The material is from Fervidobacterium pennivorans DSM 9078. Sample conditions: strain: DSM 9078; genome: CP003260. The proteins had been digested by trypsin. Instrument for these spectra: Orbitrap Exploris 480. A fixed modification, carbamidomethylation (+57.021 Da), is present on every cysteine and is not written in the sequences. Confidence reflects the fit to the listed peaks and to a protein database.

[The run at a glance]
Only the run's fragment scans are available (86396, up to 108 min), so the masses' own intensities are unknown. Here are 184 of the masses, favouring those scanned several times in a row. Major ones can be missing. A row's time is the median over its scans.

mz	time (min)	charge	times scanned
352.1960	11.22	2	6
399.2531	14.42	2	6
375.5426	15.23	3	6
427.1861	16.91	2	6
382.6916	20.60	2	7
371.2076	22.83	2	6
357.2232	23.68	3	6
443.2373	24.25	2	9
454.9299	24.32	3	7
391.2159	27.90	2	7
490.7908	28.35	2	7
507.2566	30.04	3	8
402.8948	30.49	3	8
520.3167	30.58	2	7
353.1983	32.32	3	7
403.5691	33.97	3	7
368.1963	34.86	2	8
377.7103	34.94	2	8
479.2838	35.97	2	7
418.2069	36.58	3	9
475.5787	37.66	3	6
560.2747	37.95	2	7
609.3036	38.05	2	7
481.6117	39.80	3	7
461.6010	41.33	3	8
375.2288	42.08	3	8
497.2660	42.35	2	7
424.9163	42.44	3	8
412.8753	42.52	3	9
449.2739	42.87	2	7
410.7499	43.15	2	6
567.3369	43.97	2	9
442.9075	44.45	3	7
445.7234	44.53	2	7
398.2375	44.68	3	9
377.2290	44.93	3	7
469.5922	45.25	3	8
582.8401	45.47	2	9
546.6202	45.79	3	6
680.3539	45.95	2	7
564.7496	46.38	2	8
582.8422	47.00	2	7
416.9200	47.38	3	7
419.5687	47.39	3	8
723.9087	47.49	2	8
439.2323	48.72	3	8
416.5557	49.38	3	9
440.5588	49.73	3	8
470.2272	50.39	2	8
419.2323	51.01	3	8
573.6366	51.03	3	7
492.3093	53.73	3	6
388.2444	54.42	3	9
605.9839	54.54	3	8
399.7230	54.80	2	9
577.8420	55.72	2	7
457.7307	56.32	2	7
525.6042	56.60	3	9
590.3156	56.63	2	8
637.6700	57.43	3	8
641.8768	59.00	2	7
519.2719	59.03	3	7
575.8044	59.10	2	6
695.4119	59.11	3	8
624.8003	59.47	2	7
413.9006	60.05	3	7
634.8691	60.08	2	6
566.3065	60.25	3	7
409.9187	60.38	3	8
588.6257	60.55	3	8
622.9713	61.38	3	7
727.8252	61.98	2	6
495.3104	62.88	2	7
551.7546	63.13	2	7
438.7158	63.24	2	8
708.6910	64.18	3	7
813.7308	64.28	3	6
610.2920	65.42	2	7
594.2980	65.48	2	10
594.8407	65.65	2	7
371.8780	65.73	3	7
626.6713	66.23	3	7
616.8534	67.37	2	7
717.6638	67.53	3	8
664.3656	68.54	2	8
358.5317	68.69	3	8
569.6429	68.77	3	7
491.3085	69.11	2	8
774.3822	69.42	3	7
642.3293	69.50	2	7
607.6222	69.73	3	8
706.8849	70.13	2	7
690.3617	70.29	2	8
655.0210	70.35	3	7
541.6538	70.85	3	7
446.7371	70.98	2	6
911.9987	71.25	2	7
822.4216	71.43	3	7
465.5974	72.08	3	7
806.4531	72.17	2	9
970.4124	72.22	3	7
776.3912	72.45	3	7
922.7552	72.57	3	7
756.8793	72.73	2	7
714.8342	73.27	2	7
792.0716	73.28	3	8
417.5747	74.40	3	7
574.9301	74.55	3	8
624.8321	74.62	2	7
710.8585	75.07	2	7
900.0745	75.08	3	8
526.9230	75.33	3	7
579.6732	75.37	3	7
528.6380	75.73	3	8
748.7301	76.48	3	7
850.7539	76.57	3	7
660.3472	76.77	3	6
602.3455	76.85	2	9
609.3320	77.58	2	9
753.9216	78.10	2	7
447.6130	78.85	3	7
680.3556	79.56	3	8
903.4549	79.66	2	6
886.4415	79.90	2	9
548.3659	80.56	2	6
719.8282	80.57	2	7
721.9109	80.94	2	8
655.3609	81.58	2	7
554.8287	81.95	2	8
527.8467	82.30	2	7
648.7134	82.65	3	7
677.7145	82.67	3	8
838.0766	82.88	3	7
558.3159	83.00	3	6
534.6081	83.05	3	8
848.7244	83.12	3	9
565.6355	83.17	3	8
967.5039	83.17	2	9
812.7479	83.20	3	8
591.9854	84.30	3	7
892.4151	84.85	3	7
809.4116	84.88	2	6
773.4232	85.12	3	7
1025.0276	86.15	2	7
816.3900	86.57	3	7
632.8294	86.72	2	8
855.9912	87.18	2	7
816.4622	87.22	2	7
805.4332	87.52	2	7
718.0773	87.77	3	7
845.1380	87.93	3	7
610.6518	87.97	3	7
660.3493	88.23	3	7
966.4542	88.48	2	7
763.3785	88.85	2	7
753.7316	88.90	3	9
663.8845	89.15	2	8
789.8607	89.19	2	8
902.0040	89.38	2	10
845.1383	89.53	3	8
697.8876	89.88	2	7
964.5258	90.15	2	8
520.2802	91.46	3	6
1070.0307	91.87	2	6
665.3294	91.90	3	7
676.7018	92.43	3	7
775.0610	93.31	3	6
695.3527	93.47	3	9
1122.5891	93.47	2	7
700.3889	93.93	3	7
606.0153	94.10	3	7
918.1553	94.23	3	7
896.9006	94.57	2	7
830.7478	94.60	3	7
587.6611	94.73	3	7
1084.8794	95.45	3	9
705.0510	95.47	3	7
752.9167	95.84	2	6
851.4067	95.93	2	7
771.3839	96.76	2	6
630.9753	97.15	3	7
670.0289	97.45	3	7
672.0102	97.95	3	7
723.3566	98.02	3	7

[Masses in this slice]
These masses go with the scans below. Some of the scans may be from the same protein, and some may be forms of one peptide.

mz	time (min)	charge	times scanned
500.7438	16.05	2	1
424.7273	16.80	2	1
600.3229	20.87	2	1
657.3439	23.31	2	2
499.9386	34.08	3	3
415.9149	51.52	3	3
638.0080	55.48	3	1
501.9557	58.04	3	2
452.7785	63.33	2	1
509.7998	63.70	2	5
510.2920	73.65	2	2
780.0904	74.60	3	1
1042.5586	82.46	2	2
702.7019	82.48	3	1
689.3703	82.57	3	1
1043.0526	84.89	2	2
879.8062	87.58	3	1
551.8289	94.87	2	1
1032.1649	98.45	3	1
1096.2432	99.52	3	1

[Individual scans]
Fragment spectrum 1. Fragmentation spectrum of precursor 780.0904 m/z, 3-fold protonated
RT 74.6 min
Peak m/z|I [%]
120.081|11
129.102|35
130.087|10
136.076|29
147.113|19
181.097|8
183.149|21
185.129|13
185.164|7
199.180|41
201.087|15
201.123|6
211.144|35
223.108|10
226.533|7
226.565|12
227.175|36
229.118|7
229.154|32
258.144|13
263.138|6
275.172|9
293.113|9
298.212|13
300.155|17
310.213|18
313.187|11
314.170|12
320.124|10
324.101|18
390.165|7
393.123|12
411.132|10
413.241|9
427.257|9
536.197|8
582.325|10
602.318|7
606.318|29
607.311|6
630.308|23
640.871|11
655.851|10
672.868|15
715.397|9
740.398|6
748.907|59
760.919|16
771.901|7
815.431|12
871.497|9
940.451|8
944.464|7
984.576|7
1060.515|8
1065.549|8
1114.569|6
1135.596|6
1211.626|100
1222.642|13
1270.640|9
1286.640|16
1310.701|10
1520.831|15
Assignments: 129.102 y1-H2O | 130.087 y1-NH3 | 136.076 Imm-Y | 147.113 y1 | 183.149 PI-CO internal | 185.129 LA internal | 199.180 a2 | 201.087 AE internal | 201.123 EV-CO internal | 211.144 PI internal | 227.175 b2 | 229.118 EV internal | 258.144 y2-H2O | 263.138 VY internal | 293.113 YE internal | 298.212 b3 | 300.155 AEV internal | 310.213 PIV internal | 314.170 LAE internal | 390.165 YEP internal | 413.241 LAEV internal | 427.257 b4 | 582.325 PGLEGK internal | 606.318 y12²⁺ | 630.308 y6 | 655.851 y13²⁺ | 740.398 y7-H2O | 760.919 y15²⁺ | 815.431 y8 | 944.464 y9 | 1114.569 y11 | 1211.626 y12 | 1310.701 y13 | 1520.831 y15
Best hit: ILAEVYEPIVPGLEGKPGEAEK
Confidence: 0.99
Next best: none close
Protein: Alcohol dehydrogenase, class IV (Ferpe_1767, H9UE77)

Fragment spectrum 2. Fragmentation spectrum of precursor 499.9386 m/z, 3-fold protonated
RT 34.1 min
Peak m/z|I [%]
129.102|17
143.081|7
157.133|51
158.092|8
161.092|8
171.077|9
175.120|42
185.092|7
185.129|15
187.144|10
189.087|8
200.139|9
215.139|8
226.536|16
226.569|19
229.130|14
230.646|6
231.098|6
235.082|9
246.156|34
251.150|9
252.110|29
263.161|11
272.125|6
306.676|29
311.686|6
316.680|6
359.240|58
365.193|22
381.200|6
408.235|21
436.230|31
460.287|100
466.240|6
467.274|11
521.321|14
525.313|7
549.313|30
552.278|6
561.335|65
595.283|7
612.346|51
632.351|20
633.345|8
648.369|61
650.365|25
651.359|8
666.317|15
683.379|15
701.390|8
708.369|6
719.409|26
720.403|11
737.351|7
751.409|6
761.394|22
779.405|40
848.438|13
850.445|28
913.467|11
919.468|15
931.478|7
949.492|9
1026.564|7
Assignments: 157.133 a2 | 158.092 y1-NH3 | 161.092 ST-CO internal | 171.077 ST-H2O internal | 175.120 y1 | 185.129 b2 | 187.144 IT-CO internal | 189.087 ST internal | 215.139 IT internal | 229.130 y2-NH3 | 230.646 y4²⁺ | 231.098 TE internal | 246.156 y2 | 251.150 HI internal | 252.110 NH internal | 316.680 b6-H2O²⁺ | 359.240 y3 | 365.193 LNH internal | 381.200 b7-H2O²⁺ | 408.235 a4 | 436.230 b4 | 460.287 y4 | 466.240 y9-H2O²⁺ | 521.321 a5 | 549.313 b5 | 561.335 y5 | 632.351 b6-H2O | 648.369 y6 | 650.365 b6 | 701.390 y7-H2O | 719.409 y7 | 751.409 a7 | 761.394 b7-H2O | 779.405 b7 | 848.438 y8 | 850.445 b8 | 919.468 b9-H2O | 931.478 y9-H2O | 949.492 y9
Best hit: ALNHITEASTTLAR
Confidence: 0.99
Next best: none close
Protein: Alcohol dehydrogenase, class IV (Ferpe_1767, H9UE77)

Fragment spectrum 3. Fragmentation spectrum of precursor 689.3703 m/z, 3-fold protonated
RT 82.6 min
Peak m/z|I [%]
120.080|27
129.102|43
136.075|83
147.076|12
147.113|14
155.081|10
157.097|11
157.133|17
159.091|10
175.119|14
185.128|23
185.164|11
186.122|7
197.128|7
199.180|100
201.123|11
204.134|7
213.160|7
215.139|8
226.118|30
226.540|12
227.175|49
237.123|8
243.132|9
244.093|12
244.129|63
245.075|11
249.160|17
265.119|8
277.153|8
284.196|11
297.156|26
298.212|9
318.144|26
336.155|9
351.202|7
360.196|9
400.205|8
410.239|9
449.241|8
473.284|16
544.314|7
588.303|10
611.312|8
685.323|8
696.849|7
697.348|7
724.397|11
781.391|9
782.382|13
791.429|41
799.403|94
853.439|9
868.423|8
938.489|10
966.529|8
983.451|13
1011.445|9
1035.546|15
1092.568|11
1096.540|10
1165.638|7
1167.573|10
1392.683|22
Assignments: 136.075 Imm-Y | 155.081 AT(-h2o) internal | 157.133 IA-CO internal | 175.119 y1 | 185.128 IA internal | 199.180 a2 | 201.123 LS internal | 226.118 PQ internal | 227.175 b2 | 249.160 YL-CO internal | 277.153 YL internal | 297.156 PQA internal | 298.212 b3 | 318.144 AT(-h2o)Y internal | 360.196 y3 | 400.205 y7²⁺ | 410.239 LPQA internal | 473.284 y4 | 544.314 b5 | 588.303 y5 | 611.312 PQALSN internal | 685.323 y6-NH3 | 696.849 y13-NH3²⁺ | 697.348 y13-NH3²⁺+i | 781.391 y7-H2O | 782.382 y7-NH3 | 799.403 y7 | 983.451 y9-NH3 | 1096.540 y10-NH3 | 1167.573 y11-NH3 | 1392.683 y13-NH3
Best hit: LIAT(-h2o)YLPQALSNPNDLNAR
Confidence: 0.40
Next best: none close
Protein: Alcohol dehydrogenase, class IV (Ferpe_1767, H9UE77), if the peptide is right

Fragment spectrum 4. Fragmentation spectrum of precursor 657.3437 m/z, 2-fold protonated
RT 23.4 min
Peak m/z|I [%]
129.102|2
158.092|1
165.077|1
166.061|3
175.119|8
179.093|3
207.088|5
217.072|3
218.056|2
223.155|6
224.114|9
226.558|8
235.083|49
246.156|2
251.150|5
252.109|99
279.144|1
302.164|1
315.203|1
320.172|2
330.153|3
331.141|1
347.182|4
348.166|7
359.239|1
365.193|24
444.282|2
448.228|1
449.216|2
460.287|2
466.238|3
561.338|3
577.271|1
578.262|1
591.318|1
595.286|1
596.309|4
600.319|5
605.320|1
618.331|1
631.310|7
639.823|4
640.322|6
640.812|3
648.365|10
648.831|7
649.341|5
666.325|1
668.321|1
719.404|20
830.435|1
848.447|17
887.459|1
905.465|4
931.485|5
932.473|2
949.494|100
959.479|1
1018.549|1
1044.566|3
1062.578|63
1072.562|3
Relative to scan 2, this peptide measures about 184.12 Da lighter. Recurring here: scan 2's y2, y3, y4, y5, y6, y7, y8 and y9. Shifted by that mass: that scan's b4 to 252.109 (b2 here), b5 to 365.193 (b3 here), b6 to 466.238 (b4 here), b7 to 595.286 (b5 here), b8 to 666.325 (b6 here).
Assignments: 158.092 y1-NH3 | 175.119 y1 | 223.155 HI-CO internal | 224.114 a2 | 235.083 b2-NH3 | 246.156 y2 | 251.150 HI internal | 252.109 b2 | 347.182 b3-H2O | 348.166 b3-NH3 | 359.239 y3 | 365.193 b3 | 448.228 b4-H2O | 449.216 b4-NH3 | 460.287 y4 | 466.238 b4 | 561.338 y5 | 577.271 b5-H2O | 578.262 b5-NH3 | 591.318 y11-H2O²⁺ | 595.286 b5 | 600.319 y11²⁺ | 648.365 y6 | 648.831 precursor-NH3²⁺ | 666.325 b6 | 719.404 y7 | 830.435 y8-H2O | 848.447 y8 | 931.485 y9-H2O | 932.473 y9-NH3 | 949.494 y9 | 1044.566 y10-H2O | 1062.578 y10
Best hit: NHITEASTTLAR
Confidence: 0.99
Next best: none close
Protein: Alcohol dehydrogenase, class IV (Ferpe_1767, H9UE77)

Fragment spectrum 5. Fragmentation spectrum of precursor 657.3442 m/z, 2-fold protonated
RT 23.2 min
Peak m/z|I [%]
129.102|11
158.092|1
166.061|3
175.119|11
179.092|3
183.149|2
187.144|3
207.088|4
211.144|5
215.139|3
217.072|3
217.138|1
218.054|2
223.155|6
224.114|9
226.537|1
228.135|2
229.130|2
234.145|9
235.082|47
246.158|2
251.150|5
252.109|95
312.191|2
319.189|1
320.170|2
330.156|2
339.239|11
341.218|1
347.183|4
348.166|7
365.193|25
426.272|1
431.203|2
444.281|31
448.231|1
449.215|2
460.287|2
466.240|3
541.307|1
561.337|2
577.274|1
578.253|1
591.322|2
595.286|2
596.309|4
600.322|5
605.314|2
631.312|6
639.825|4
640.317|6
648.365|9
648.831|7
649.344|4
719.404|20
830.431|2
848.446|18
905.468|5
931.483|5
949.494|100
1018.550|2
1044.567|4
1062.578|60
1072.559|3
The same precursor as scan 4 and at about the same time. Recurring here: that scan's y4, y5, y6, y7, y8, y9, y10 and y11²⁺.
Assignments: 158.092 y1-NH3 | 175.119 y1 | 187.144 IT-CO internal | 215.139 IT internal | 223.155 HI-CO internal | 224.114 a2 | 229.130 y2-NH3 | 235.082 b2-NH3 | 246.158 y2 | 251.150 HI internal | 252.109 b2 | 347.183 b3-H2O | 348.166 b3-NH3 | 365.193 b3 | 448.231 b4-H2O | 449.215 b4-NH3 | 460.287 y4 | 466.240 b4 | 561.337 y5 | 577.274 b5-H2O | 578.253 b5-NH3 | 591.322 y11-H2O²⁺ | 595.286 b5 | 600.322 y11²⁺ | 648.365 y6 | 648.831 precursor-NH3²⁺ | 719.404 y7 | 830.431 y8-H2O | 848.446 y8 | 931.483 y9-H2O | 949.494 y9 | 1044.567 y10-H2O | 1062.578 y10
Best hit: NHITEASTTLAR
Confidence: 0.99
Next best: none close
Protein: Alcohol dehydrogenase, class IV (Ferpe_1767, H9UE77)

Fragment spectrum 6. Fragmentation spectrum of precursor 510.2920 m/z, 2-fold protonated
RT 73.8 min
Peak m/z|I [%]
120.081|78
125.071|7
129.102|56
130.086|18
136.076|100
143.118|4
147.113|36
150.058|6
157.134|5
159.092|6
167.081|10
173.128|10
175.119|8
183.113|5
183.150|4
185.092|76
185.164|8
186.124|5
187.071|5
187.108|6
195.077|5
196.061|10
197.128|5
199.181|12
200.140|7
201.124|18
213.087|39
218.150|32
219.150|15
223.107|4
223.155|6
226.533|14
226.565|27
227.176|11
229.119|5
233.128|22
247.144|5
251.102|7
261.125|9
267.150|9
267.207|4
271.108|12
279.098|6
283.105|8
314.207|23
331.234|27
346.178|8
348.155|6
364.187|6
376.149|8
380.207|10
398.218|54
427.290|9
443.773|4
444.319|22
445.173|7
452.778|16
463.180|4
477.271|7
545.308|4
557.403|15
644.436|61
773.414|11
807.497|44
Assignments: 129.102 y1-H2O | 130.086 y1-NH3 | 136.076 Imm-Y | 147.113 y1 | 185.092 a2 | 195.077 b2-H2O | 196.061 b2-NH3 | 199.181 IL-CO internal | 200.140 y2-H2O | 201.124 y2-NH3 | 213.087 b2 | 218.150 y2 | 223.107 YS-CO internal | 227.176 IL internal | 233.128 PY-CO internal | 251.102 YS internal | 261.125 PY internal | 314.207 y3-NH3 | 331.234 y3 | 346.178 YSI-H2O internal | 348.155 a3 | 364.187 YSI internal | 376.149 b3 | 427.290 y4-NH3 | 443.773 y8-H2O²⁺ | 444.319 y4 | 445.173 b4-H2O | 452.778 y8²⁺ | 463.180 b4 | 477.271 YSIL internal | 557.403 y5 | 644.436 y6 | 807.497 y7
Best hit: N(deam)PYSILLAK
Confidence: 0.99
Next best: none close
Protein: Alcohol dehydrogenase, class IV (Ferpe_1767, H9UE77)

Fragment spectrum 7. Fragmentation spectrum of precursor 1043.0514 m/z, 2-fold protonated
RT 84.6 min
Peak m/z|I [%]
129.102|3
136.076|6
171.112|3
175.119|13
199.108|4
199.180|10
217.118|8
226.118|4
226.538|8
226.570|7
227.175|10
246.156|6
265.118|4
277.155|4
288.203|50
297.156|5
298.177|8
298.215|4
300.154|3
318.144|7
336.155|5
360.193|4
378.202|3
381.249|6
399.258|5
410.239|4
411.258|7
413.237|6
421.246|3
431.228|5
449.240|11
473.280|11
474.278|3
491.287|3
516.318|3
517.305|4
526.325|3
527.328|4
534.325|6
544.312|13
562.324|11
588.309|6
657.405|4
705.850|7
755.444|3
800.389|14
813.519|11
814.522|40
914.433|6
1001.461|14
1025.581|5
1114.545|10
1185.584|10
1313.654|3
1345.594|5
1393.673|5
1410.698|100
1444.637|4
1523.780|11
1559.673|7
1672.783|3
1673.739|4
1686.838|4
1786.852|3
Assignments: 136.076 Imm-Y | 175.119 y1 | 199.180 a2 | 226.118 PQ internal | 227.175 b2 | 246.156 y2 | 265.118 TY internal | 277.155 YL internal | 297.156 PQA internal | 298.215 b3 | 318.144 ATY-H2O internal | 336.155 ATY internal | 360.193 TYL-H2O internal | 378.202 TYL internal | 381.249 b4-H2O | 399.258 b4 | 410.239 LPQA internal | 449.240 IATY internal | 473.280 y4 | 534.325 a5 | 544.312 b5-H2O | 562.324 b5 | 588.309 y5 | 705.850 y13²⁺ | 800.389 y7 | 914.433 y8 | 1001.461 y9 | 1114.545 y10 | 1185.584 y11 | 1313.654 y12 | 1393.673 y13-NH3 | 1410.698 y13 | 1523.780 y14 | 1686.838 y15
Best hit: LIATYLPQALSNPN(deam)DLNAR
Confidence: 0.98
Next best: none close
Protein: Alcohol dehydrogenase, class IV (Ferpe_1767, H9UE77)

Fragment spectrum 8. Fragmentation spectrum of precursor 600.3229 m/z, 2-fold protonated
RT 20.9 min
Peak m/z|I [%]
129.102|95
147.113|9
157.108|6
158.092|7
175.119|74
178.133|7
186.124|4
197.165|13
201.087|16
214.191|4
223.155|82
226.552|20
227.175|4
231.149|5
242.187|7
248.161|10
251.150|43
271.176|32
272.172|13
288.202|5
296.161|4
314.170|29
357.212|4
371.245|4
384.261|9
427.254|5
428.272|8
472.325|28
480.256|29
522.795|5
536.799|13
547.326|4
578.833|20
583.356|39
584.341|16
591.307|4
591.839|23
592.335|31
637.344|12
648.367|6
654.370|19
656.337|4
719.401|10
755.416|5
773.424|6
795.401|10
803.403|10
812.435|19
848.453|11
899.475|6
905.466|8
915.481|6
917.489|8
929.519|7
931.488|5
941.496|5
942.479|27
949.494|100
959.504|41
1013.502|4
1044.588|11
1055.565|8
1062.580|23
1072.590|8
Against scan 4, this peptide measures about 114.04 Da lighter. The peaks in common include scan 4's y1, y6, y7, y8, y9 and y10. Shifted by that mass: scan 4's b3 to 251.150 (b2 here).
Assignments: 157.108 y1-H2O | 158.092 y1-NH3 | 175.119 y1 | 223.155 a2 | 251.150 b2 | 648.367 y6 | 719.401 y7 | 848.453 y8 | 931.488 y9-H2O | 949.494 y9 | 1062.580 y10
Best hit: HITEASTTLAR
Confidence: 0.98
Next best: none close
Protein: Alcohol dehydrogenase, class IV (Ferpe_1767, H9UE77)

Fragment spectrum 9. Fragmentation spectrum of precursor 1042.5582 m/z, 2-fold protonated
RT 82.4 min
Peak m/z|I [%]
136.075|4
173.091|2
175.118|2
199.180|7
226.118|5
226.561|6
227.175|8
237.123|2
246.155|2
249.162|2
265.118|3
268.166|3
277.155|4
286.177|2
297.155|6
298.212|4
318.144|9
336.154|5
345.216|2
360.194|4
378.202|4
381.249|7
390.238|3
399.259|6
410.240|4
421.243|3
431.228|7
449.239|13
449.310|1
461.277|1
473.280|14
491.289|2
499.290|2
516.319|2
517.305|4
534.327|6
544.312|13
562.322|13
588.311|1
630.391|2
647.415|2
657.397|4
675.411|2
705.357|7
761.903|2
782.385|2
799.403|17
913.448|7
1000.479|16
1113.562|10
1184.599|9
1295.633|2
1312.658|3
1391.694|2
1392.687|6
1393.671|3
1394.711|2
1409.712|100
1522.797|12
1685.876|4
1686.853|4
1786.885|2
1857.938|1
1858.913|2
Relative to scan 7, this peptide measures about 0.99 Da lighter. Shared peaks include that scan's b2, b3, b4, b5, y1, y2, y4 and y5. Moved by the same mass: that scan's y7 to 799.403, y8 to 913.448, y9 to 1000.479, y10 to 1113.562, y11 to 1184.599.
Assignments: 136.075 Imm-Y | 173.091 AT internal | 175.118 y1 | 199.180 a2 | 226.118 PQ internal | 227.175 b2 | 237.123 TY-CO internal | 246.155 y2 | 249.162 YL-CO internal | 265.118 TY internal | 268.166 IAT-H2O internal | 277.155 YL internal | 286.177 IAT internal | 297.155 PQA internal | 298.212 b3 | 318.144 ATY-H2O internal | 336.154 ATY internal | 360.194 y3 | 378.202 TYL internal | 381.249 b4-H2O | 399.259 b4 | 410.240 LPQA internal | 449.239 IATY internal | 473.280 y4 | 534.327 a5 | 544.312 b5-H2O | 562.322 b5 | 588.311 y5 | 647.415 a6 | 657.397 b6-H2O | 675.411 b6 | 705.357 y13²⁺ | 761.903 y14²⁺ | 782.385 y7-NH3 | 799.403 y7 | 913.448 y8 | 1000.479 y9 | 1113.562 y10 | 1184.599 y11 | 1295.633 y12-NH3 | 1312.658 y12 | 1391.694 y13-H2O | 1392.687 y13-NH3 | 1409.712 y13 | 1522.797 y14 | 1786.885 y16 | 1857.938 y17
Best hit: LIATYLPQALSNPNDLNAR
Confidence: 0.99
Next best: none close
Protein: Alcohol dehydrogenase, class IV (Ferpe_1767, H9UE77)

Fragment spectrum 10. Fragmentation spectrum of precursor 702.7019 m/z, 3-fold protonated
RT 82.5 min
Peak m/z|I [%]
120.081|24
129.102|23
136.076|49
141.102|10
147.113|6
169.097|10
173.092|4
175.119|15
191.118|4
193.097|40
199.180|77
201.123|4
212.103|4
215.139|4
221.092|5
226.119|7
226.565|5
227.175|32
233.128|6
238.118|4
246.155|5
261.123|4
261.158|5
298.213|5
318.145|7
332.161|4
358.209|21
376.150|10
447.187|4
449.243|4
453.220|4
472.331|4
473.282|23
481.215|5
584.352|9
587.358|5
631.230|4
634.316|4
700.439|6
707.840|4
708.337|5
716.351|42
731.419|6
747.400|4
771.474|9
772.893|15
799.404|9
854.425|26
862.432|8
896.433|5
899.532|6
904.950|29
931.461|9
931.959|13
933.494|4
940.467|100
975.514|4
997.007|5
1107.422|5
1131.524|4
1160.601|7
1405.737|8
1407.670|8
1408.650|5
Compared with scan 9, this peptide measures about 21.98 Da heavier. The peaks in common include that scan's b2, b3, y1, y2 and y4. Moved by the same mass, divided by the ion's charge: scan 9's y13²⁺ to 716.351, y14²⁺ to 772.893.
Assignments: 136.076 Imm-Y | 173.092 AT internal | 175.119 y1 | 199.180 a2 | 201.123 LS internal | 212.103 NP internal | 226.119 PQ internal | 227.175 b2 | 246.155 y2 | 298.213 b3 | 449.243 IATY internal | 473.282 y4 | 707.840 y13-NH3²⁺ | 708.337 y13-NH3²⁺+i | 716.351 y13²⁺ | 772.893 y14²⁺ | 854.425 y15²⁺ | 896.433 y16-NH3²⁺ | 904.950 y16²⁺ | 931.461 y17-H2O²⁺ | 931.959 y17-NH3²⁺ | 940.467 y17²⁺ | 997.007 y18²⁺
Best hit: LIATYLPQALSNPNDLNAR, carrying a sodium ion in place of a proton (+21.982 Da) at an undetermined site
Confidence: 0.90
Next best: none close
Protein: Alcohol dehydrogenase, class IV (Ferpe_1767, H9UE77)

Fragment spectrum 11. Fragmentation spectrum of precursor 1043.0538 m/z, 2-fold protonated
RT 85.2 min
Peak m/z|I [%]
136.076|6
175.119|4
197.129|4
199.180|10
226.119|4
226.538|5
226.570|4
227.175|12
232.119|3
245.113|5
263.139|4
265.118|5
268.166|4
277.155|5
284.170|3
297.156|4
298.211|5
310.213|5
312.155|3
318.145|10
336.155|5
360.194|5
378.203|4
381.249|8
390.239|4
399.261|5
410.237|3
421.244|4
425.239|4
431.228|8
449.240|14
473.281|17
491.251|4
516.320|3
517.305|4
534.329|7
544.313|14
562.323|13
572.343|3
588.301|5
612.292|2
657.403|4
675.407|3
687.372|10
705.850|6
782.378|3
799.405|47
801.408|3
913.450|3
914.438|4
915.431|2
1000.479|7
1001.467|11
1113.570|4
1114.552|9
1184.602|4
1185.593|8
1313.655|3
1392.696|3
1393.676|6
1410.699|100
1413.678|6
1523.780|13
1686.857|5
Same precursor as scan 7. A modification may sit on another residue here, which would move the fragments between the two sites. Shared peaks include scan 7's y9, y10, y11, y12, y13, y13²⁺, y14 and y15.
Assignments: 136.076 Imm-Y | 175.119 y1 | 199.180 a2 | 226.119 PQ internal | 227.175 b2 | 265.118 TY internal | 277.155 YL internal | 297.156 PQA internal | 298.211 b3 | 318.145 ATY-H2O internal | 336.155 ATY internal | 360.194 y3 | 378.203 TYL internal | 381.249 b4-H2O | 399.261 b4 | 410.237 LPQA internal | 449.240 IATY internal | 473.281 y4 | 534.329 a5 | 544.313 b5-H2O | 562.323 b5 | 588.301 y5 | 657.403 b6-H2O | 675.407 b6 | 705.850 y13²⁺ | 782.378 y7-NH3 | 799.405 y7 | 914.438 y8 | 1001.467 y9 | 1114.552 y10 | 1185.593 y11 | 1313.655 y12 | 1392.696 y13-H2O | 1393.676 y13-NH3 | 1410.699 y13 | 1523.780 y14 | 1686.857 y15
Best hit: LIATYLPQALSN(deam)PNDLNAR
Confidence: 0.75
Next best: LIATYLPQ(deam)ALSNPNDLNAR (prob. 0.20)
The doubt is over which residue is modified.
Protein: Alcohol dehydrogenase, class IV (Ferpe_1767, H9UE77)

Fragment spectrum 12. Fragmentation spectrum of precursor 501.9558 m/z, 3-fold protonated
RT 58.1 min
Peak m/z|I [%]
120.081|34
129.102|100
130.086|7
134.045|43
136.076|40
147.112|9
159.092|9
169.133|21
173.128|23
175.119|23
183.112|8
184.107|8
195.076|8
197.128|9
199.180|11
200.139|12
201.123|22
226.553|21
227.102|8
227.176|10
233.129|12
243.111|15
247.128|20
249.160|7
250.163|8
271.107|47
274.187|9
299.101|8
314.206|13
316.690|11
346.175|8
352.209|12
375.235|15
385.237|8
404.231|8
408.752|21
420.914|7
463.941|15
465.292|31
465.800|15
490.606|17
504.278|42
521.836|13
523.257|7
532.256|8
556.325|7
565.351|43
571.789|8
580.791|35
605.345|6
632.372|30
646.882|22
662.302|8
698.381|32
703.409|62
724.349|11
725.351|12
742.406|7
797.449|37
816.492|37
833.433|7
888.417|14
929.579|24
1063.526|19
Assignments: 136.076 Imm-Y | 175.119 y1 | 184.107 a2 | 195.076 b2-NH3 | 274.187 y2 | 314.206 SIL internal | 316.690 y5²⁺ | 352.209 y6²⁺ | 375.235 y3 | 408.752 y7²⁺ | 463.941 y12³⁺ | 465.292 y8²⁺ | 504.278 y4 | 521.836 y9²⁺ | 565.351 y10²⁺ | 632.372 y5 | 646.882 y11²⁺ | 703.409 y6 | 816.492 y7 | 929.579 y8
Best hit: NPYSILLAKETVR
Confidence: 0.99
Next best: none close
Protein: Alcohol dehydrogenase, class IV (Ferpe_1767, H9UE77)

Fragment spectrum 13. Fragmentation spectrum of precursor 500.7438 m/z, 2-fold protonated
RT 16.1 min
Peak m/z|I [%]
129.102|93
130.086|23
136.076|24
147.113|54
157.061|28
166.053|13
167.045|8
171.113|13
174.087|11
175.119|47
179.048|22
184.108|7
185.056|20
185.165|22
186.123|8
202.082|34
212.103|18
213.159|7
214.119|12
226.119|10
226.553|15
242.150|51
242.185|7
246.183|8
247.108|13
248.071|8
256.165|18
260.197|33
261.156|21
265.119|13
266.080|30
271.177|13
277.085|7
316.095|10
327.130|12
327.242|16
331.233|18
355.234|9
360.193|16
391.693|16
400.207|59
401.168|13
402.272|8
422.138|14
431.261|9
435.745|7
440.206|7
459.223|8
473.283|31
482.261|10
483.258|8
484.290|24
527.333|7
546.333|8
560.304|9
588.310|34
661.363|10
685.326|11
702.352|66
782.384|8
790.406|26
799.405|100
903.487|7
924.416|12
Against scan 9, the neutral mass is about 1083.63 Da lighter. Recurring here: that scan's y1, y4, y5 and y7.
Assignments: 174.087 a2 | 175.119 y1 | 185.056 b2-NH3 | 202.082 b2 | 327.130 PND internal | 391.693 y7-NH3²⁺ | 400.207 y7²⁺ | 473.283 y4 | 588.310 y5 | 685.326 y6-NH3 | 702.352 y6 | 782.384 y7-NH3 | 799.405 y7
Best hit: SNPNDLNAR
Confidence: 0.99
Next best: none close
Protein: Alcohol dehydrogenase, class IV (Ferpe_1767, H9UE77)

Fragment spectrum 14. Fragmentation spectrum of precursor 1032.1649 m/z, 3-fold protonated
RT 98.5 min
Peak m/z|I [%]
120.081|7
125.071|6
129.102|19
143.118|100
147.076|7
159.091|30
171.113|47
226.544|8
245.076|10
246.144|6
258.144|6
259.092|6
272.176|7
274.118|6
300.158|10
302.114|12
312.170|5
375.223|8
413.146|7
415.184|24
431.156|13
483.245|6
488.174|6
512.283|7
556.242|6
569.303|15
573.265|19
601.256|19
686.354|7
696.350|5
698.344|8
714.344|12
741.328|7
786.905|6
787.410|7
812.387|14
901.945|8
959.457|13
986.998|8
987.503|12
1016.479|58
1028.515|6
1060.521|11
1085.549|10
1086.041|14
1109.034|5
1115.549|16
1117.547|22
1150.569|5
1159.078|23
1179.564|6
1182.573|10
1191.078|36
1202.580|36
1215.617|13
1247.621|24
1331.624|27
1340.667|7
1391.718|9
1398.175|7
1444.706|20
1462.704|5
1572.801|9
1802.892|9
Assignments: 120.081 Imm-F | 129.102 y1-H2O | 143.118 a2 | 159.091 Imm-W | 171.113 b2 | 245.076 ED internal | 258.144 y2-H2O | 274.118 DW-CO internal | 300.158 b3 | 302.114 DW internal | 375.223 y3 | 413.146 EDW-H2O internal | 415.184 b4 | 431.156 EDW internal | 512.283 y4 | 569.303 y5 | 573.265 a5 | 601.256 b5 | 686.354 a6 | 698.344 y6 | 714.344 b6 | 786.905 y14²⁺ | 787.410 y14²⁺+i | 812.387 y7 | 901.945 y16²⁺ | 959.457 y8 | 986.998 y18²⁺ | 987.503 y18²⁺+i | 1016.479 y9 | 1028.515 y19-CH4SO²⁺ | 1060.521 y19²⁺ | 1085.549 y20-CH4SO²⁺ | 1109.034 y20-NH3²⁺ | 1115.549 y10 | 1117.547 y20²⁺ | 1159.078 y21-CH4SO²⁺ | 1182.573 y21-NH3²⁺ | 1191.078 y21²⁺ | 1202.580 y11 | 1215.617 y22-CH4SO²⁺ | 1247.621 y22²⁺ | 1331.624 y12 | 1340.667 y23²⁺ | 1398.175 y24²⁺ | 1444.706 y13 | 1462.704 y25²⁺ | 1572.801 y14 | 1802.892 y16
Best hit: GIEDWLFNM(ox)GITEKLESVGFNEGHVEK
Confidence: 0.99
Next best: none close
Protein: Alcohol dehydrogenase, class IV (Ferpe_1767, H9UE77)

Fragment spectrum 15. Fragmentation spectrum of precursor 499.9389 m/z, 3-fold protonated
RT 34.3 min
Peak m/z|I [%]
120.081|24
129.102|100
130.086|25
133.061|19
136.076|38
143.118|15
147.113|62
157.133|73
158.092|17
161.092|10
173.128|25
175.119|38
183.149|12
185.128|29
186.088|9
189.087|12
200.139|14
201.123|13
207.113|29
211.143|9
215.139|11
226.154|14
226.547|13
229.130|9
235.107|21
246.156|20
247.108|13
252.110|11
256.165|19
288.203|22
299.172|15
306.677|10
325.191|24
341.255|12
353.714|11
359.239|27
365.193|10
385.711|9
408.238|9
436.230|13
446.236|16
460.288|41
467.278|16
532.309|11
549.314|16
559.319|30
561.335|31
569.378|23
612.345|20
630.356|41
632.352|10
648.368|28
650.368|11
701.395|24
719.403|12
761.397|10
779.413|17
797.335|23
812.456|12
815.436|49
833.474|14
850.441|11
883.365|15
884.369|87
The same precursor as scan 2 and at about the same time. Shared peaks include scan 2's b8, y1, y2, y3, y4, y5, y6 and y7.
Assignments: 157.133 a2 | 158.092 y1-NH3 | 175.119 y1 | 185.128 b2 | 229.130 y2-NH3 | 246.156 y2 | 299.172 b3 | 359.239 y3 | 365.193 LNH internal | 408.238 a4 | 436.230 b4 | 460.288 y4 | 549.314 b5 | 561.335 y5 | 630.356 y6-H2O | 632.352 b6-H2O | 648.368 y6 | 701.395 y7-H2O | 719.403 y7 | 761.397 b7-H2O | 850.441 b8
Best hit: ALNHITEASTTLAR
Confidence: 0.99
Next best: none close
Protein: Alcohol dehydrogenase, class IV (Ferpe_1767, H9UE77)

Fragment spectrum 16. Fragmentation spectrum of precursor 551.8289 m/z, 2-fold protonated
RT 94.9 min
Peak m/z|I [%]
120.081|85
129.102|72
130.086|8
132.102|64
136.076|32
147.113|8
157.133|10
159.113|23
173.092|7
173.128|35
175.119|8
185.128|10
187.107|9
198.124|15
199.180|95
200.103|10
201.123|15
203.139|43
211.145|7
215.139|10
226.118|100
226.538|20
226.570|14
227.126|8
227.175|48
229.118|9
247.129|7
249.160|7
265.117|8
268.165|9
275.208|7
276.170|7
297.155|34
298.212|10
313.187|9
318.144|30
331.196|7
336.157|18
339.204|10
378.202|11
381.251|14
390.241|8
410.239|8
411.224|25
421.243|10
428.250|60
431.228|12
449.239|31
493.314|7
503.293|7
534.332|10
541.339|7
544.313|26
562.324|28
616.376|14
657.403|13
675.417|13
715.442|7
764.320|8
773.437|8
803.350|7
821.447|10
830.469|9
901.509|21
Compared with scan 9, the neutral mass is about 981.46 Da lighter. Shared peaks include scan 9's b2, b3 and b5. Moved by the same mass: scan 9's y10 to 132.102 (y1 here), y11 to 203.139 (y2 here), y12 to 331.196 (y3 here), y13 to 428.250 (y4 here), y14 to 541.339 (y5 here).
Assignments: 132.102 y1 | 136.076 Imm-Y | 185.128 y2-H2O | 199.180 a2 | 203.139 y2 | 227.175 b2 | 297.155 PQA internal | 298.212 b3 | 313.187 y3-H2O | 318.144 ATY-H2O internal | 331.196 y3 | 336.157 ATY internal | 339.204 LPQ internal | 378.202 TYL internal | 381.251 b4-H2O | 410.239 y4-H2O | 411.224 y4-NH3 | 428.250 y4 | 449.239 IATY internal | 534.332 a5 | 541.339 y5 | 544.313 b5-H2O | 562.324 b5 | 657.403 b6-H2O
Best hit: LIATYLPQAL
Confidence: 0.99
Next best: none close
Protein: Alcohol dehydrogenase, class IV (Ferpe_1767, H9UE77)

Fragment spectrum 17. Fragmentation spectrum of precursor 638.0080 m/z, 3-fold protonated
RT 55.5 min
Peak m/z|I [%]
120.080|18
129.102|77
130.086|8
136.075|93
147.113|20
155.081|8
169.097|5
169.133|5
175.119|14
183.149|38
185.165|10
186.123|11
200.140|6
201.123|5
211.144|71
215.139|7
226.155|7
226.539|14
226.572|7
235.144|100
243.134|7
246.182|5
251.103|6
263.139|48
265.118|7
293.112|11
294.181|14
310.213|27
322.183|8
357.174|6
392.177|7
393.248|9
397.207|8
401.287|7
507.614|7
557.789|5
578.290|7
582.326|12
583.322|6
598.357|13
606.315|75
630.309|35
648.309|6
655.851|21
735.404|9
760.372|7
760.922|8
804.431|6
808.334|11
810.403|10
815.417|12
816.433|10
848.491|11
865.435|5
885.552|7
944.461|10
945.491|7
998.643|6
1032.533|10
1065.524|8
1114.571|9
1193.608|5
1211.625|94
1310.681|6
Compared with scan 1, the neutral mass is about 426.25 Da lighter. Shared peaks include scan 1's y8, y9, y11, y12, y12²⁺, y13, y13²⁺ and y15²⁺.
Assignments: 129.102 y1-H2O | 130.086 y1-NH3 | 136.075 Imm-Y | 147.113 y1 | 155.081 PG internal | 183.149 PI-CO internal | 186.123 GK internal | 211.144 PI internal | 215.139 LE-CO internal | 226.155 KP internal | 235.144 a2 | 243.134 LE internal | 263.139 b2 | 265.118 YE-CO internal | 293.112 YE internal | 310.213 PIV internal | 357.174 GLEG internal | 392.177 b3 | 397.207 PGLE internal | 507.614 y15³⁺ | 557.789 y11²⁺ | 582.326 PGLEGK internal | 606.315 y12²⁺ | 630.309 y6 | 655.851 y13²⁺ | 760.922 y15²⁺ | 815.417 y8 | 816.433 y16-H2O²⁺ | 944.461 y9 | 1114.571 y11 | 1193.608 y12-H2O | 1211.625 y12 | 1310.681 y13
Best hit: VYEPIVPGLEGKPGEAEK
Confidence: 0.99
Next best: none close
Protein: Alcohol dehydrogenase, class IV (Ferpe_1767, H9UE77)

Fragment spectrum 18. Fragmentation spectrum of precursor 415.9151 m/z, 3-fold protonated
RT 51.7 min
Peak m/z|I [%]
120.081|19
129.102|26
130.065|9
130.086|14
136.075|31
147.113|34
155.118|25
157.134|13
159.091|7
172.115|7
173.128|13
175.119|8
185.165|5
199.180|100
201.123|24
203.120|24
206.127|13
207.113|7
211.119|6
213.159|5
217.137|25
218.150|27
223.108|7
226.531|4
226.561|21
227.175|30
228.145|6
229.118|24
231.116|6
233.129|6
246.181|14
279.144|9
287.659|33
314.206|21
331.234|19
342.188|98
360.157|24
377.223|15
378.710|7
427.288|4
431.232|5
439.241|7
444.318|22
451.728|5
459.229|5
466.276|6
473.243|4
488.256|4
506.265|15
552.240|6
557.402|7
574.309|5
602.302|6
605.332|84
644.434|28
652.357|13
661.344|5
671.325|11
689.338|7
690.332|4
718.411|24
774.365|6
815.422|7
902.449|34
Compared with scan 6, the neutral mass is about 226.15 Da heavier. Recurring here: that scan's y1, y2, y3, y4, y5 and y6. Shifted by that mass: that scan's b2 to 439.241 (b4 here), b3 to 602.302 (b5 here), b4 to 689.338 (b6 here).
Assignments: 129.102 y1-H2O | 130.086 y1-NH3 | 136.075 Imm-Y | 147.113 y1 | 201.123 y2-NH3 | 211.119 b2-NH3 | 218.150 y2 | 228.145 b2 | 314.206 y3-NH3 | 331.234 y3 | 342.188 b3 | 427.288 y4-NH3 | 439.241 b4 | 444.318 y4 | 557.402 y5 | 574.309 a5 | 602.302 b5 | 644.434 y6 | 661.344 a6 | 671.325 b6-H2O | 689.338 b6
Best hit: ARNPYSILLAK
Confidence: 0.99
Next best: none close
Protein: Alcohol dehydrogenase, class IV (Ferpe_1767, H9UE77)

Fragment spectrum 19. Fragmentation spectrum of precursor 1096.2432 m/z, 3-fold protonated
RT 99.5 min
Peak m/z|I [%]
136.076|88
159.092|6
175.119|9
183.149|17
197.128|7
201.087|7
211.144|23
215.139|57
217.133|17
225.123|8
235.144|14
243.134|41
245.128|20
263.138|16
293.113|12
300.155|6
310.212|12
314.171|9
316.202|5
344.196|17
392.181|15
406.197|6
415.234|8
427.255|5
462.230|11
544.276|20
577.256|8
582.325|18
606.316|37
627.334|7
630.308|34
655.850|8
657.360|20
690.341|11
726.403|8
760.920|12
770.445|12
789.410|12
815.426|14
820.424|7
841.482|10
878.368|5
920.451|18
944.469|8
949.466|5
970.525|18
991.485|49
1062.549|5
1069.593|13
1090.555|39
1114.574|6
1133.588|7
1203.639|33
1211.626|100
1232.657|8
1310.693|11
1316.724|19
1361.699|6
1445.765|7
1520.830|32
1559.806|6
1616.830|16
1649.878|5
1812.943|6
Relative to scan 1, this peptide measures about 948.46 Da heavier. Shared peaks include scan 1's y9, y11, y12, y12²⁺, y13, y13²⁺, y15 and y15²⁺.
Assignments: 136.076 Imm-Y | 183.149 PI-CO internal | 197.128 VP internal | 201.087 AE internal | 211.144 PI internal | 215.139 a2 | 217.133 PF-CO internal | 225.123 b2-H2O | 235.144 VY-CO internal | 243.134 b2 | 245.128 PF internal | 263.138 VY internal | 293.113 YE internal | 300.155 VAE internal | 310.212 PIV internal | 314.171 AEI internal | 344.196 PFV internal | 392.181 EVY internal | 406.197 b3 | 415.234 PFVA internal | 427.255 AEIL internal | 544.276 PFVAE internal | 582.325 PGLEGK internal | 606.316 y12²⁺ | 630.308 y6 | 655.850 y13²⁺ | 657.360 PFVAEI internal | 760.920 y15²⁺ | 815.426 y8 | 820.424 b7 | 944.469 y9 | 949.466 b8 | 1062.549 b9 | 1114.574 y11 | 1211.626 y12 | 1310.693 y13 | 1520.830 y15 | 1649.878 y16 | 1812.943 y17
Best hit: EIYPFVAEILAEVYEPIVPGLEGKPGEAEK
Confidence: 0.90
Next best: none close
Protein: Alcohol dehydrogenase, class IV (Ferpe_1767, H9UE77)

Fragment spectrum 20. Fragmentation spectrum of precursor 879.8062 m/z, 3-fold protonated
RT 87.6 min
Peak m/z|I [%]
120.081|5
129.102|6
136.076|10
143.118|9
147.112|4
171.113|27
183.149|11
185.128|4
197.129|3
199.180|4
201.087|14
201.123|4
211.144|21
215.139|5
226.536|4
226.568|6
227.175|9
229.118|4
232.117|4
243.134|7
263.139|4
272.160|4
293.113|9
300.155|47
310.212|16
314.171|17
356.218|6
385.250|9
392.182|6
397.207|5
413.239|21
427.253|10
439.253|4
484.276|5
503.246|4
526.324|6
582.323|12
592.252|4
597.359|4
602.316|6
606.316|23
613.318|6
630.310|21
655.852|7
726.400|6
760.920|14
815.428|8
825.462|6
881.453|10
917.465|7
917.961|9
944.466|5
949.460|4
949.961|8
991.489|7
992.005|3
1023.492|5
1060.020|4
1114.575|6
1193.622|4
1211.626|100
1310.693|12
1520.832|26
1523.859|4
Against scan 1, the neutral mass is about 299.15 Da heavier. The peaks in common include that scan's y9, y11, y12, y12²⁺, y13, y13²⁺, y15 and y15²⁺. Moved by the same mass: that scan's b2 to 526.324 (b5 here), b3 to 597.359 (b6 here), b4 to 726.400 (b7 here).
Assignments: 129.102 y1-H2O | 136.076 Imm-Y | 143.118 a2 | 147.112 y1 | 171.113 b2 | 183.149 PI-CO internal | 185.128 LA internal | 197.129 VP internal | 199.180 IL-CO internal | 201.087 AE internal | 201.123 EV-CO internal | 211.144 PI internal | 215.139 EI-CO internal | 227.175 IL internal | 229.118 EV internal | 243.134 EI internal | 263.139 VY internal | 272.160 a3 | 293.113 YE internal | 300.155 b3 | 310.212 PIV internal | 314.171 AEI internal | 356.218 EIL internal | 392.182 EVY internal | 397.207 PGLE internal | 413.239 b4 | 427.253 AEIL internal | 439.253 EPIV internal | 503.246 YEPI internal | 526.324 b5 | 582.323 PGLEGK internal | 597.359 b6 | 606.316 y12²⁺ | 630.310 y6 | 655.852 y13²⁺ | 726.400 b7 | 760.920 y15²⁺ | 815.428 y8 | 944.466 y9 | 1114.575 y11 | 1193.622 y12-H2O | 1211.626 y12 | 1310.693 y13 | 1520.832 y15
Best hit: VAEILAEVYEPIVPGLEGKPGEAEK
Confidence: 0.99
Next best: none close
Protein: Alcohol dehydrogenase, class IV (Ferpe_1767, H9UE77)

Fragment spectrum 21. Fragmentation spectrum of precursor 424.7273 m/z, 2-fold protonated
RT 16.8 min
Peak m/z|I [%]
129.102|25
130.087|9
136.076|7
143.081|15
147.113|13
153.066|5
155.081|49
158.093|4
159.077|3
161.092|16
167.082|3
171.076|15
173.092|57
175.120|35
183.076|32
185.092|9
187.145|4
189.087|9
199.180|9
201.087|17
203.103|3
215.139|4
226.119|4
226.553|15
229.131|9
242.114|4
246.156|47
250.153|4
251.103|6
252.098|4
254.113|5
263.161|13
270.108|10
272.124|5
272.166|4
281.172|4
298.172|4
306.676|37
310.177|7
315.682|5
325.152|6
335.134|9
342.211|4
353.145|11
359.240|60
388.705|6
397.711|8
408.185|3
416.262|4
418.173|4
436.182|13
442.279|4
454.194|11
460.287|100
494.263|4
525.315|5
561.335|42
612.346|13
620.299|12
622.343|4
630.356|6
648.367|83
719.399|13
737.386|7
Against scan 8, the neutral mass is about 351.19 Da lighter. The peaks in common include that scan's y1, y6 and y7.
Assignments: 158.093 y1-NH3 | 159.077 AS internal | 161.092 ST-CO internal | 171.076 ST-H2O internal | 173.092 a2 | 175.120 y1 | 183.076 b2-H2O | 185.092 TT-H2O internal | 187.145 TL-CO internal | 189.087 ST internal | 201.087 b2 | 203.103 TT internal | 215.139 TL internal | 229.131 y2-NH3 | 246.156 y2 | 270.108 b3-H2O | 272.166 y5-H2O²⁺ | 281.172 y5²⁺ | 315.682 y6-H2O²⁺ | 342.211 y3-NH3 | 359.240 y3 | 442.279 y4-H2O | 460.287 y4 | 561.335 y5 | 630.356 y6-H2O | 648.367 y6 | 719.399 y7
Best hit: EASTTLAR
Confidence: 0.99
Next best: none close
Protein: Alcohol dehydrogenase, class IV (Ferpe_1767, H9UE77)

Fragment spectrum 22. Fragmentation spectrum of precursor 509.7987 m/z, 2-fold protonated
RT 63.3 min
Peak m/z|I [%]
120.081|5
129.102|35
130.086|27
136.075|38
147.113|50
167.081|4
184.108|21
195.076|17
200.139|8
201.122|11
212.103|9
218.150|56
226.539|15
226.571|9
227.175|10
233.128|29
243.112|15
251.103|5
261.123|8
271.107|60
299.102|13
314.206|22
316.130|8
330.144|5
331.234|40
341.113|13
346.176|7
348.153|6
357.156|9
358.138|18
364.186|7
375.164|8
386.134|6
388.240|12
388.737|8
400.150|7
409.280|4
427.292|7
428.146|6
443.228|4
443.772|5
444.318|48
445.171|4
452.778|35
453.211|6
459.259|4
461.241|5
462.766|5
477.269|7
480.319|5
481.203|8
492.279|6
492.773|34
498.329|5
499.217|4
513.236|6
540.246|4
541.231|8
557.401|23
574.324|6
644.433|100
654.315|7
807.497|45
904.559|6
Against scan 6, the neutral mass is about 0.99 Da lighter. Shared peaks include scan 6's y1, y2, y3, y4, y5, y6, y7 and y8²⁺. Moved by the same mass: scan 6's b2 to 212.103, b3 to 375.164.
Assignments: 129.102 y1-H2O | 130.086 y1-NH3 | 136.075 Imm-Y | 147.113 y1 | 184.108 a2 | 195.076 b2-NH3 | 200.139 y2-H2O | 201.122 y2-NH3 | 212.103 b2 | 218.150 y2 | 227.175 IL internal | 233.128 PY-CO internal | 251.103 YS internal | 261.123 PY internal | 314.206 y3-NH3 | 330.144 PYS-H2O internal | 331.234 y3 | 346.176 YSI-H2O internal | 348.153 PYS internal | 357.156 b3-H2O | 358.138 b3-NH3 | 364.186 YSI internal | 375.164 b3 | 427.292 y4-NH3 | 443.772 y8-H2O²⁺ | 444.318 y4 | 445.171 b4-NH3 | 452.778 y8²⁺ | 461.241 PYSI internal | 477.269 YSIL internal | 557.401 y5 | 574.324 PYSIL internal | 644.433 y6 | 807.497 y7
Best hit: NPYSILLAK
Confidence: 0.99
Next best: none close
Protein: Alcohol dehydrogenase, class IV (Ferpe_1767, H9UE77)

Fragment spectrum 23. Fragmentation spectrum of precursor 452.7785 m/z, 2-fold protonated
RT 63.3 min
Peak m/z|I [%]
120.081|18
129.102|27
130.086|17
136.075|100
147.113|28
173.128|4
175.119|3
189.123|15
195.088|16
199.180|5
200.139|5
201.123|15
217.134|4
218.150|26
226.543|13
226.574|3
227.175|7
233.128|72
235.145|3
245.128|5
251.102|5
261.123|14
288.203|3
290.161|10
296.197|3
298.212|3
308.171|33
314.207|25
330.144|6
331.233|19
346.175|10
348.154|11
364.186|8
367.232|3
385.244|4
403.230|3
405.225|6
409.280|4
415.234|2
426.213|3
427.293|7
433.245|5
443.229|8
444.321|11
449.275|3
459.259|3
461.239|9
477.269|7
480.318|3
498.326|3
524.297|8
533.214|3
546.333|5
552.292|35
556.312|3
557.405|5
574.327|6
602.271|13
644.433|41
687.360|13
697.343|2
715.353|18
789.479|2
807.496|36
Relative to scan 22, this peptide measures about 114.04 Da lighter. The peaks in common include that scan's y1, y2, y3, y4, y5, y6 and y7. Shifted by that mass: scan 22's b3 to 261.123 (b2 here).
Assignments: 129.102 y1-H2O | 130.086 y1-NH3 | 136.075 Imm-Y | 147.113 y1 | 199.180 IL-CO internal | 200.139 y2-H2O | 201.123 y2-NH3 | 218.150 y2 | 227.175 IL internal | 233.128 a2 | 251.102 YS internal | 261.123 b2 | 298.212 LLA internal | 314.207 y3-NH3 | 330.144 b3-H2O | 331.233 y3 | 346.175 YSI-H2O internal | 348.154 b3 | 364.186 YSI internal | 427.293 y4-NH3 | 433.245 a4 | 443.229 b4-H2O | 444.321 y4 | 461.239 b4 | 477.269 YSIL internal | 556.312 b5-H2O | 557.405 y5 | 574.327 b5 | 644.433 y6 | 789.479 y7-H2O | 807.496 y7
Best hit: PYSILLAK
Confidence: 0.99
Next best: none close
Protein: Alcohol dehydrogenase, class IV (Ferpe_1767, H9UE77)

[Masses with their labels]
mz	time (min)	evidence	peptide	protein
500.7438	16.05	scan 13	SNPNDLNAR	Alcohol dehydrogenase, class IV (H9UE77)
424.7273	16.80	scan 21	EASTTLAR	Alcohol dehydrogenase, class IV (H9UE77)
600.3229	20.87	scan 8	HITEASTTLAR	Alcohol dehydrogenase, class IV (H9UE77)
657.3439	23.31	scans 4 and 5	NHITEASTTLAR	Alcohol dehydrogenase, class IV (H9UE77)
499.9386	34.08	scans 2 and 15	ALNHITEASTTLAR	Alcohol dehydrogenase, class IV (H9UE77)
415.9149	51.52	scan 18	ARNPYSILLAK	Alcohol dehydrogenase, class IV (H9UE77)
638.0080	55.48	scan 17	VYEPIVPGLEGKPGEAEK	Alcohol dehydrogenase, class IV (H9UE77)
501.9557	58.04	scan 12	NPYSILLAKETVR	Alcohol dehydrogenase, class IV (H9UE77)
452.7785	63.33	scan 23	PYSILLAK	Alcohol dehydrogenase, class IV (H9UE77)
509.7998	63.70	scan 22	NPYSILLAK	Alcohol dehydrogenase, class IV (H9UE77)
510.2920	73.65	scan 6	N(deam)PYSILLAK	Alcohol dehydrogenase, class IV (H9UE77)
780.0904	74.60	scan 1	ILAEVYEPIVPGLEGKPGEAEK	Alcohol dehydrogenase, class IV (H9UE77)
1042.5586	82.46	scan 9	LIATYLPQALSNPNDLNAR	Alcohol dehydrogenase, class IV (H9UE77)
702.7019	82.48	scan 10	LIATYLPQALSNPNDLNAR, carrying a sodium ion in place of a proton (+21.982 Da) at an undetermined site	Alcohol dehydrogenase, class IV (H9UE77)
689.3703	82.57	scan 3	LIAT(-h2o)YLPQALSNPNDLNAR (only a guess)	Alcohol dehydrogenase, class IV (H9UE77), if the peptide is right
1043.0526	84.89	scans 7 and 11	LIATYLPQALSNPN(deam)DLNAR	Alcohol dehydrogenase, class IV (H9UE77)
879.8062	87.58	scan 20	VAEILAEVYEPIVPGLEGKPGEAEK	Alcohol dehydrogenase, class IV (H9UE77)
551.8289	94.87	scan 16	LIATYLPQAL	Alcohol dehydrogenase, class IV (H9UE77)
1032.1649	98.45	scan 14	GIEDWLFNM(ox)GITEKLESVGFNEGHVEK	Alcohol dehydrogenase, class IV (H9UE77)
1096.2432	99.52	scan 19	EIYPFVAEILAEVYEPIVPGLEGKPGEAEK	Alcohol dehydrogenase, class IV (H9UE77)

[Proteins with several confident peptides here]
- Scans 1, 2, 4, 5, 6, 7, 8, 9, 10, 11, 12, 13, 14, 15, 16, 17, 18, 19, 20, 21, 22 and 23: 16 peptides of Alcohol dehydrogenase, class IV (Ferpe_1767, H9UE77). These scans cover residues 208-253, 305-334 and 338-364 of its 402 residues. Scan 3 may belong here too.